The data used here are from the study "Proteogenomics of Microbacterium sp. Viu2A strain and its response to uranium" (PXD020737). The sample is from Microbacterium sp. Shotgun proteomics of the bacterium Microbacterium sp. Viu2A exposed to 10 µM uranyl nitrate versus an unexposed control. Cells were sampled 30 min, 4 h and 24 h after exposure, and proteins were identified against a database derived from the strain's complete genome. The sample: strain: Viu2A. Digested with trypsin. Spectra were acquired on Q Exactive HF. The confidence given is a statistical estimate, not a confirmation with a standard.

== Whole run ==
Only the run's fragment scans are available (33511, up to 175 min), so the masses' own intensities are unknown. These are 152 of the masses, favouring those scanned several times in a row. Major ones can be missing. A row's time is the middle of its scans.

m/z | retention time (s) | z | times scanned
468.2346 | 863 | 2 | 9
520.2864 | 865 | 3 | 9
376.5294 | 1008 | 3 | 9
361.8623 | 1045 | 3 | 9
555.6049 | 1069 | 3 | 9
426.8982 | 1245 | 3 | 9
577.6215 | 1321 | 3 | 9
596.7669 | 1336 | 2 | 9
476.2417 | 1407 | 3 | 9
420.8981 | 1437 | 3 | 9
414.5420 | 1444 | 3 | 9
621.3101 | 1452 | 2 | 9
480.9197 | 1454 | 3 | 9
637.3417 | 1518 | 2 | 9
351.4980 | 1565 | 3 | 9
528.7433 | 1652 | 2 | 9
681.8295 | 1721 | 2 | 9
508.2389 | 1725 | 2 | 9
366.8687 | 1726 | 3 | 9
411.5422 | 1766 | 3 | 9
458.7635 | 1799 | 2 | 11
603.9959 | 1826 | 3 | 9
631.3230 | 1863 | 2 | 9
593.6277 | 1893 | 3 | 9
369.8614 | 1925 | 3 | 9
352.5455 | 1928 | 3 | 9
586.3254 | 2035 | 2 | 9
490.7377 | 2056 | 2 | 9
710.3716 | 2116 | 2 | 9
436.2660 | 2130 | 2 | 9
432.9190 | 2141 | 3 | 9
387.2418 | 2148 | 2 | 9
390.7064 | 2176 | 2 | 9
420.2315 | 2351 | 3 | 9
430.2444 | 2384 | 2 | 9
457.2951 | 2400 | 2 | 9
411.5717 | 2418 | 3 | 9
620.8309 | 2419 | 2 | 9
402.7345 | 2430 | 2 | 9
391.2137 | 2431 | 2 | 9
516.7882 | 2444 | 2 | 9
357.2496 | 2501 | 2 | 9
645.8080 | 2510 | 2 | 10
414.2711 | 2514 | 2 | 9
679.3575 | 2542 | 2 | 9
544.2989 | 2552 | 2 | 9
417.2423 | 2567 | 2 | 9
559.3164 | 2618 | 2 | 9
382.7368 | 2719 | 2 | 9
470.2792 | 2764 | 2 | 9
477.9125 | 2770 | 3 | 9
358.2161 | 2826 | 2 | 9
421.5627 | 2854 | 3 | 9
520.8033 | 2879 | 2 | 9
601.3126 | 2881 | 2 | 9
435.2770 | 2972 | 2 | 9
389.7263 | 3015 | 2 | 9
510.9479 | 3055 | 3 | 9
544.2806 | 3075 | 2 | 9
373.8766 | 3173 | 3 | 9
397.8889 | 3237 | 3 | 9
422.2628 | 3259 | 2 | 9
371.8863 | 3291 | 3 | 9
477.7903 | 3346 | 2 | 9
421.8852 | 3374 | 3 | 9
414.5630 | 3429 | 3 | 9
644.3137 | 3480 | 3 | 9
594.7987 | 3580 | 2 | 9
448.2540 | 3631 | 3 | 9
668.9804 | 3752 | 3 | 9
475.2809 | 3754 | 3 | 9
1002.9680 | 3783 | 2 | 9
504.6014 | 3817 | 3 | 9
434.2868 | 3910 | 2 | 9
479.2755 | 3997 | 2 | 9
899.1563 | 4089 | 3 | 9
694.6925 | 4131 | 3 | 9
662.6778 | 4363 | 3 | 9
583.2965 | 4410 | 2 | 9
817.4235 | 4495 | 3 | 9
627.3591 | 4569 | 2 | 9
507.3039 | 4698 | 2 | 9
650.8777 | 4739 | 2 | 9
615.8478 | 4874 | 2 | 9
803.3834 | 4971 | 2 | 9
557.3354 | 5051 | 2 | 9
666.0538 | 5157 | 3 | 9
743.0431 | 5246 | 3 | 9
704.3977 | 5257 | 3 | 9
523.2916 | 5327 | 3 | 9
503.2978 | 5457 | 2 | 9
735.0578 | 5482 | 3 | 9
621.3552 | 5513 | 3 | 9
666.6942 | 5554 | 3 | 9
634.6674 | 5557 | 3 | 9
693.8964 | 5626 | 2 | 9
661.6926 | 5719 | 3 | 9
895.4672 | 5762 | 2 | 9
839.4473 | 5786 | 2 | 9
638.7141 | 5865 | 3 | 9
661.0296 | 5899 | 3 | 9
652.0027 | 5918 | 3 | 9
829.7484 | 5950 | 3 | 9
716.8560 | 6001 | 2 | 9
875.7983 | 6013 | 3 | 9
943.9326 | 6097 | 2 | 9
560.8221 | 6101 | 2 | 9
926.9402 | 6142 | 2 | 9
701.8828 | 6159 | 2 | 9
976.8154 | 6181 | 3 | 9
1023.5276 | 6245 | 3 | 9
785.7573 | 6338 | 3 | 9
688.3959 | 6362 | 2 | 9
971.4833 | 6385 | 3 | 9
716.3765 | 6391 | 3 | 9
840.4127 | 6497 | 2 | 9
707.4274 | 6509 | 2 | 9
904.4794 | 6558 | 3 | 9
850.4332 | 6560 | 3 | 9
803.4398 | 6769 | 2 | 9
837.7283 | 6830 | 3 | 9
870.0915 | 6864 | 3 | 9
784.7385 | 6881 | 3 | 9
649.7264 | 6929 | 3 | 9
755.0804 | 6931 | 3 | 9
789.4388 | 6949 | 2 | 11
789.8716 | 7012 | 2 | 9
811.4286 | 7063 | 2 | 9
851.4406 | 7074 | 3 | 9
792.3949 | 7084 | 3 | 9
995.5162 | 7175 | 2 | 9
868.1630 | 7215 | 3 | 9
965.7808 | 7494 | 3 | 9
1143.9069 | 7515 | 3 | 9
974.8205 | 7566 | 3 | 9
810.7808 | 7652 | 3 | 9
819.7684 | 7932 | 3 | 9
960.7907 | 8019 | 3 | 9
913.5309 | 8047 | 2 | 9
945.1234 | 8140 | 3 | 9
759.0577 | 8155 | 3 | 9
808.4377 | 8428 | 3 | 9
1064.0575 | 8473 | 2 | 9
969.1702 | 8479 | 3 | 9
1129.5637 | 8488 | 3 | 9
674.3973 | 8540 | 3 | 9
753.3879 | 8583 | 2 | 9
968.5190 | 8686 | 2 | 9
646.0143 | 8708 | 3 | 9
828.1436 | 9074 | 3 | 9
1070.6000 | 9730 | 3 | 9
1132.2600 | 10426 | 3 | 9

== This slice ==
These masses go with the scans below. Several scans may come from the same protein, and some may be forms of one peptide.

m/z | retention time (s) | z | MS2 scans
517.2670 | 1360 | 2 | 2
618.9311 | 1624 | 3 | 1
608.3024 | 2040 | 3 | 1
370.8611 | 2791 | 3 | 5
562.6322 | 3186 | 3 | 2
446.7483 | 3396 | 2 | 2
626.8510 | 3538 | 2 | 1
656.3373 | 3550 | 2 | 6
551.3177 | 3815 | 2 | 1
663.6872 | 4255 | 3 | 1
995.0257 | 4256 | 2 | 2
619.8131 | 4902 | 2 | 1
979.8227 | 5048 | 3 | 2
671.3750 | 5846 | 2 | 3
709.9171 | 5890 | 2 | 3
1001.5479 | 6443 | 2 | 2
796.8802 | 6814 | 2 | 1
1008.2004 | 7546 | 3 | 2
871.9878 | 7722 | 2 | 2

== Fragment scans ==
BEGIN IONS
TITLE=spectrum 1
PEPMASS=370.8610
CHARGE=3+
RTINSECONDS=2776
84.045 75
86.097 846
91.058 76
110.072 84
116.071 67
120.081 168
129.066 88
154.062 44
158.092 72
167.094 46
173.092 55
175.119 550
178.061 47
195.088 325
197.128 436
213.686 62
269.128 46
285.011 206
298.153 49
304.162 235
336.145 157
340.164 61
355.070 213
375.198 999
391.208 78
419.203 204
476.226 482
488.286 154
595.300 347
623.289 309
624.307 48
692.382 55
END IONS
Annotation: nothing assigned
Match: no peptide assigned

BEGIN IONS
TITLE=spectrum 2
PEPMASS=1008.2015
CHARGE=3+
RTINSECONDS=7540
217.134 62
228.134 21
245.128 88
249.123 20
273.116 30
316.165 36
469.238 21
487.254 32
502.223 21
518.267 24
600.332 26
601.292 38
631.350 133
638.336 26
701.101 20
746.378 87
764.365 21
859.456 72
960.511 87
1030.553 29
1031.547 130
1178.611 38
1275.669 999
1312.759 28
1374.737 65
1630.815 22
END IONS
Annotation: y5 (518.267), y6 (631.350), y7 (746.378), y8 (859.456), y9 (960.511), y10 (1031.547), y11 (1178.611), y12 (1275.669), y12^2 (638.336), y13 (1374.737), b5 (487.254), b6 (600.332), b5-H2O (469.238), b10-H2O (1030.553), internal-PF-CO (217.134), internal-NL (228.134), internal-PF (245.128), internal-PFA (316.165)
Match: ITSANLATLYVTSGGAQVPFATLDLSNAAR
ID confidence: 0.90
Runners-up: -
Protein: Htaa domain-containing protein (F6W70_11720, A0AAD3X0I5, Microbacterium maritypicum)

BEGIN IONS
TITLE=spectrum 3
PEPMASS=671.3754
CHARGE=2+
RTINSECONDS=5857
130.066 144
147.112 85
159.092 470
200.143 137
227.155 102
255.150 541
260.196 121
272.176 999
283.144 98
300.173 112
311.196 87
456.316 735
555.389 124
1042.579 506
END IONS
Annotation: y1 (147.112), y2 (260.196), y4 (456.316), y5 (555.389), y10 (1042.579), b2 (300.173), a2 (272.176), imm. W (159.092)
Match: WLSDAVDVPVLK
ID confidence: 0.90
Runners-up: -
Protein: Amino acid ABC transporter substrate-binding protein (F6W70_00125, A0A4Y4B4Z8, Microbacterium maritypicum)

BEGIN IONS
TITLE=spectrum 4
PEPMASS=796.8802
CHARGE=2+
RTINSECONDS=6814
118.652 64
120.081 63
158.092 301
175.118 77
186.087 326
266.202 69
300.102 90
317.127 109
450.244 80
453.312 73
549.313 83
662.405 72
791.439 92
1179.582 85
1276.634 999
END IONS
Annotation: y1 (175.118), y4 (450.244), y5 (549.313), y6 (662.405), y7 (791.439), y10 (1179.582), y11 (1276.634), b2 (186.087), b3 (317.127), b3-NH3 (300.102), a2 (158.092), imm. F (120.081)
Match: NAMPSWDEIVFGAR
ID confidence: 0.99
Runners-up: -
Protein: DUF3071 domain-containing protein (F6W70_08880, A0AAD3X8H6, Microbacterium maritypicum)

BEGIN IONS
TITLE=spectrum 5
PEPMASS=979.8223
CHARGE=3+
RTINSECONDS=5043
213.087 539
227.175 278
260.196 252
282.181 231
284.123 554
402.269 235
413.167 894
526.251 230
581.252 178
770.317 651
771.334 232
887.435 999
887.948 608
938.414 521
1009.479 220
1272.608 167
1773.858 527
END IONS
Annotation: y2 (260.196), y4 (402.269), y17 (1773.858), y17^2 (887.435), y19^2 (1009.479), b2 (227.175), internal-LPA (282.181), internal-APD (284.123), internal-PDAE (413.167), internal-PDAEI (526.251), internal-PAPDAE (581.252)
Match: LLPAPDAEIEDPSFPERSDAAAQDAAIK
ID confidence: 0.60
Runners-up: none of these 0.40
Protein: DUF3071 domain-containing protein (F6W70_08880, A0AAD3X8H6, Microbacterium maritypicum), if the peptide is right

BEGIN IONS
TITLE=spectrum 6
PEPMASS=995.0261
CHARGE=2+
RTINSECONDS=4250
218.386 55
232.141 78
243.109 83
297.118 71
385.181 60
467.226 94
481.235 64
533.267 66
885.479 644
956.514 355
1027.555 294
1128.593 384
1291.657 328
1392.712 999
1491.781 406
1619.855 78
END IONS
Annotation: y2 (232.141), y5 (533.267), y9 (885.479), y10 (956.514), y11 (1027.555), y12 (1128.593), y13 (1291.657), y14 (1392.712), y15 (1491.781), y17 (1619.855), b6-NH3 (481.235), internal-ANG (243.109)
Match: IAANGAVTYTAAPAALTAEGR
ID confidence: 0.99
Runners-up: -
Protein: Htaa domain-containing protein (F6W70_11720, A0AAD3X0I5, Microbacterium maritypicum)

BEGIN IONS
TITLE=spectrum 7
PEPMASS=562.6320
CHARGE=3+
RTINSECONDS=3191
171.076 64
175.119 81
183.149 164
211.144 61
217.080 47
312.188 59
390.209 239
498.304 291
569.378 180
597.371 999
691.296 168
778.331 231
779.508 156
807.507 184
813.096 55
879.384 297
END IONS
Annotation: y1 (175.119), y3 (390.209), y6 (691.296), y7 (778.331), y8 (879.384), b4 (498.304), b5 (597.371), b7 (807.507), a5 (569.378), a7 (779.508), internal-PI-CO (183.149), internal-PI (211.144), internal-SE (217.080)
Match: RVELVPITSEGDTNR
ID confidence: 0.99
Runners-up: -
Protein: Porphobilinogen deaminase (hemC1, A0A4Y4B9M8, Microbacterium maritypicum)

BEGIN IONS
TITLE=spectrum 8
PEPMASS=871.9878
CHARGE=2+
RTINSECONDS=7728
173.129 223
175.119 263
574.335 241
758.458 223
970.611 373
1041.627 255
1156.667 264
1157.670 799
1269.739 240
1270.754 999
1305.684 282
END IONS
Annotation: y1 (175.119), y6 (574.335), y8 (758.458), y10 (970.611), y11 (1041.627), y12 (1156.667), y13 (1269.739), a2 (173.129)
Match: VTSGELDAVILAAAGLSR
ID confidence: 0.90
Runners-up: -
Protein: Porphobilinogen deaminase (hemC1, A0A4Y4B9M8, Microbacterium maritypicum)

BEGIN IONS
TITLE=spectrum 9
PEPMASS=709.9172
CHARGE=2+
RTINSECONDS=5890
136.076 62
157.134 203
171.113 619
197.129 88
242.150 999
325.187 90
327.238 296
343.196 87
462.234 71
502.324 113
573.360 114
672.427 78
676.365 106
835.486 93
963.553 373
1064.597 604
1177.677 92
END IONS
Annotation: y4 (502.324), y5 (573.360), y6 (672.427), y7 (835.486), y9 (963.553), y10 (1064.597), y11 (1177.677), b2 (171.113), b3 (242.150), internal-GAIT (343.196), imm. Y (136.076)
Match: LGAITGAYVALIEK
ID confidence: 0.99
Runners-up: -
Protein: Htaa domain-containing protein (F6W70_11720, A0AAD3X0I5, Microbacterium maritypicum)

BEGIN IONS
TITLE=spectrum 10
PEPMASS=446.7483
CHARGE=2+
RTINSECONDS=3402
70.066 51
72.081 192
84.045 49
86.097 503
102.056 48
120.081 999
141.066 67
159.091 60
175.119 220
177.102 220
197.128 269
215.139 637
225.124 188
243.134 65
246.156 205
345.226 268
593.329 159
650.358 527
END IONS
Annotation: y1 (175.119), y2 (246.156), y3 (345.226), y6 (650.358), b2 (243.134), b2-H2O (225.124), a1 (102.056), a2 (215.139), imm. V (72.081), imm. E-H2O (84.045), imm. L/I (86.097), imm. F (120.081)
Match: ELGFTVAR
ID confidence: 0.99
Runners-up: -
Protein: Porphobilinogen deaminase (hemC1, A0A4Y4B9M8, Microbacterium maritypicum)

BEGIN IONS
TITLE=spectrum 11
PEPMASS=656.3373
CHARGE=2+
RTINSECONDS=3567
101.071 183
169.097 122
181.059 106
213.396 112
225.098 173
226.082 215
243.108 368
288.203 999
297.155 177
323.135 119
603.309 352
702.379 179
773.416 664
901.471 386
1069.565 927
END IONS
Annotation: y2 (288.203), y5 (603.309), y6 (702.379), y7 (773.416), y8 (901.471), y10 (1069.565), b2 (243.108), b2-H2O (225.098), b2-NH3 (226.082), b3-NH3 (323.135), a1 (101.071), internal-PA (169.097), internal-PAQ (297.155)
Match: QNPAQAVAEDIR
ID confidence: 0.99
Runners-up: -
Protein: Transporter (MLI01_23500, A0A4Y4B6H5, Microbacterium maritypicum)

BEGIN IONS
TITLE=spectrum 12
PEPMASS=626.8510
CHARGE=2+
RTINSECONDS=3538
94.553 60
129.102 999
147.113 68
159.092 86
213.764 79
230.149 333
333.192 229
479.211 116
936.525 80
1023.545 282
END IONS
Annotation: y1 (147.113), y2 (333.192), y7 (936.525), y8 (1023.545), b2 (230.149), y1-H2O (129.102), internal-SYEV (479.211), imm. W (159.092)
Match: TKSYEVIVWK
ID confidence: 0.90
Runners-up: -
Protein: Htaa domain-containing protein (F6W70_11720, A0AAD3X0I5, Microbacterium maritypicum)

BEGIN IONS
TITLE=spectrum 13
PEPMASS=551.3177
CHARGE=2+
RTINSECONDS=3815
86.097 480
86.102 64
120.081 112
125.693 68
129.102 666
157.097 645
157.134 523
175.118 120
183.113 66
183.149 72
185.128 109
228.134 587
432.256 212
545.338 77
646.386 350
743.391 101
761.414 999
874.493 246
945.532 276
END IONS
Annotation: y1 (175.118), y4 (432.256), y5 (545.338), y6 (646.386), y7 (761.414), y8 (874.493), y9 (945.532), b2 (157.097), b3 (228.134), a2 (129.102), internal-AI-CO (157.134), internal-AI (185.128), imm. L/I (86.097)
Match: GVAIDTITGVR
ID confidence: 0.99
Runners-up: -
Protein: Amidohydrolase family protein (F6W70_07970, A0AAD3X5D4, Microbacterium maritypicum)

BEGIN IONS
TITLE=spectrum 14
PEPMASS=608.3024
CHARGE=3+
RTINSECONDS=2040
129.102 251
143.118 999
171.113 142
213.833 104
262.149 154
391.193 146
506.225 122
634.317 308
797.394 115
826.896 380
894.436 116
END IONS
Annotation: y2 (262.149), y3 (391.193), y4 (506.225), y5 (634.317), y6 (797.394), y7 (894.436), y14^2 (826.896), b2 (171.113), a2 (143.118)
Match: AVDADRITSPYKDESR
ID confidence: 0.90
Runners-up: -
Protein: DUF3071 domain-containing protein (F6W70_08880, A0AAD3X8H6, Microbacterium maritypicum)

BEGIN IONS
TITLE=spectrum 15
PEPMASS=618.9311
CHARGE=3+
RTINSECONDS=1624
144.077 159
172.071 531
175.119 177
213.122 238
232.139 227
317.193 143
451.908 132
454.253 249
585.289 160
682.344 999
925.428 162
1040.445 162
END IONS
Annotation: y1 (175.119), y3 (317.193), y4 (454.253), y5 (585.289), y6 (682.344), y9 (925.428), y10 (1040.445), b2 (172.071), a2 (144.077)
Match: NGSGNGADAADGADPMHAAR
ID confidence: 0.90
Runners-up: -
Protein: Porphobilinogen deaminase (hemC1, A0A4Y4B9M8, Microbacterium maritypicum)

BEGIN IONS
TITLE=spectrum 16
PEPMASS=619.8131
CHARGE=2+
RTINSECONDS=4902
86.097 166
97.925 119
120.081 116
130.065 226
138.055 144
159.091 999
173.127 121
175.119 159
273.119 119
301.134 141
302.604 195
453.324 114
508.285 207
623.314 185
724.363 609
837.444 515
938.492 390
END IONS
Annotation: y1 (175.119), y4 (508.285), y5 (623.314), y6 (724.363), y7 (837.444), y8 (938.492), b3 (301.134), imm. L/I (86.097), imm. W (159.091)
Match: GGWTLTDVAYR
ID confidence: 0.99
Runners-up: -
Protein: Htaa domain-containing protein (F6W70_11720, A0AAD3X0I5, Microbacterium maritypicum)

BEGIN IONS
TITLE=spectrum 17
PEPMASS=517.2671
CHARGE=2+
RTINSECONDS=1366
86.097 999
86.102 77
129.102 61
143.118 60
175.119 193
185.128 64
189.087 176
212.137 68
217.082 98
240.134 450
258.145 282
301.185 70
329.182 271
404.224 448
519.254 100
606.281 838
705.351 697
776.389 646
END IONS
Annotation: y1 (175.119), y4 (404.224), y5 (519.254), y6 (606.281), y7 (705.351), y8 (776.389), b3 (258.145), b4 (329.182), b3-H2O (240.134), a4 (301.185), internal-IA (185.128), imm. L/I (86.097)
Match: GSIAVSDGATR
ID confidence: 0.99
Runners-up: -
Protein: Htaa domain-containing protein (F6W70_11720, A0AAD3X0I5, Microbacterium maritypicum)

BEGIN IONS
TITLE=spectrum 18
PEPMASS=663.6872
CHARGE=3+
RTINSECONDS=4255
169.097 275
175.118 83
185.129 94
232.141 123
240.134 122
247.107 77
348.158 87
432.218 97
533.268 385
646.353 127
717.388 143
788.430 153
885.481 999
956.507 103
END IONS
Same neutral mass as scan 6, at another charge and at about the same time. Shared peaks include scan 6's y2, y5, y9 and y10.
Annotation: y1 (175.118), y2 (232.141), y4 (432.218), y5 (533.268), y6 (646.353), y7 (717.388), y8 (788.430), y9 (885.481), y10 (956.507), b2 (185.129), internal-AP (169.097), internal-AAP (240.134)
Match: IAANGAVTYTAAPAALTAEGR
ID confidence: 0.99
Runners-up: -
Protein: Htaa domain-containing protein (F6W70_11720, A0AAD3X0I5, Microbacterium maritypicum)

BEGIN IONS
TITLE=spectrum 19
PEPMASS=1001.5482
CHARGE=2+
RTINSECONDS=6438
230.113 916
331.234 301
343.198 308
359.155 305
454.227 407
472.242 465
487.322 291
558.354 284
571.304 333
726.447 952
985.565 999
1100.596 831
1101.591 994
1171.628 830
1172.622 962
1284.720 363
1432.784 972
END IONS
Annotation: y3 (331.234), y5 (487.322), y6 (558.354), y8 (726.447), y11 (985.565), y12 (1100.596), y13 (1171.628), y14 (1284.720), b3 (230.113), b4 (343.198), b5 (472.242), b6 (571.304), b5-H2O (454.227), y12 isotope (1101.591), y13 isotope (1172.622)
Match: SAAIEVFLADGTTPAAGVALK
ID confidence: 0.99
Runners-up: -
Protein: Htaa domain-containing protein (F6W70_11720, A0AAD3X0I5, Microbacterium maritypicum)

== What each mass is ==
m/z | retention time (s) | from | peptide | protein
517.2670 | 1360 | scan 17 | GSIAVSDGATR | Htaa domain-containing protein (A0AAD3X0I5)
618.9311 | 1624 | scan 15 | NGSGNGADAADGADPMHAAR | hemC1
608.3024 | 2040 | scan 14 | AVDADRITSPYKDESR | DUF3071 domain-containing protein (A0AAD3X8H6)
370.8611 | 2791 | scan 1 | no label | -
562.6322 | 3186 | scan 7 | RVELVPITSEGDTNR | hemC1
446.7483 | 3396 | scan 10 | ELGFTVAR | hemC1
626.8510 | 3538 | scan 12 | TKSYEVIVWK | Htaa domain-containing protein (A0AAD3X0I5)
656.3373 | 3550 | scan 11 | QNPAQAVAEDIR | Transporter (A0A4Y4B6H5)
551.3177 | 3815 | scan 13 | GVAIDTITGVR | Amidohydrolase family protein (A0AAD3X5D4)
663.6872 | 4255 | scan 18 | IAANGAVTYTAAPAALTAEGR | Htaa domain-containing protein (A0AAD3X0I5)
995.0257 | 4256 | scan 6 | IAANGAVTYTAAPAALTAEGR | Htaa domain-containing protein (A0AAD3X0I5)
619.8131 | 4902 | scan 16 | GGWTLTDVAYR | Htaa domain-containing protein (A0AAD3X0I5)
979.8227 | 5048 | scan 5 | LLPAPDAEIEDPSFPERSDAAAQDAAIK (uncertain) | DUF3071 domain-containing protein (A0AAD3X8H6), if the peptide is right
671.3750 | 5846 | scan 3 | WLSDAVDVPVLK | Amino acid ABC transporter substrate-binding protein (A0A4Y4B4Z8)
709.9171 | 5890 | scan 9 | LGAITGAYVALIEK | Htaa domain-containing protein (A0AAD3X0I5)
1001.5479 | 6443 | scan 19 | SAAIEVFLADGTTPAAGVALK | Htaa domain-containing protein (A0AAD3X0I5)
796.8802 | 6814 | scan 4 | NAMPSWDEIVFGAR | DUF3071 domain-containing protein (A0AAD3X8H6)
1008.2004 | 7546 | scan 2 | ITSANLATLYVTSGGAQVPFATLDLSNAAR | Htaa domain-containing protein (A0AAD3X0I5)
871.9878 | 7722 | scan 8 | VTSGELDAVILAAAGLSR | hemC1

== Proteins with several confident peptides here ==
- Scans 2, 6, 9, 12, 16, 17, 18 and 19: 7 peptides of Htaa domain-containing protein (F6W70_11720, A0AAD3X0I5, Microbacterium maritypicum). These scans cover residues 202-222, 384-397, 437-446, 909-919, 969-1019 and 1190-1200 of its 1398 residues.
- Scans 4 and 14: 2 peptides of DUF3071 domain-containing protein (F6W70_08880, A0AAD3X8H6, Microbacterium maritypicum). These scans cover residues 197-212 and 333-346 of its 349 residues. Scan 5 may belong here too.
- Scans 7, 8, 10 and 15: 4 peptides of Porphobilinogen deaminase (hemC1, A0A4Y4B9M8, Microbacterium maritypicum). These scans cover residues 33-47, 156-173 and 287-314 of its 331 residues.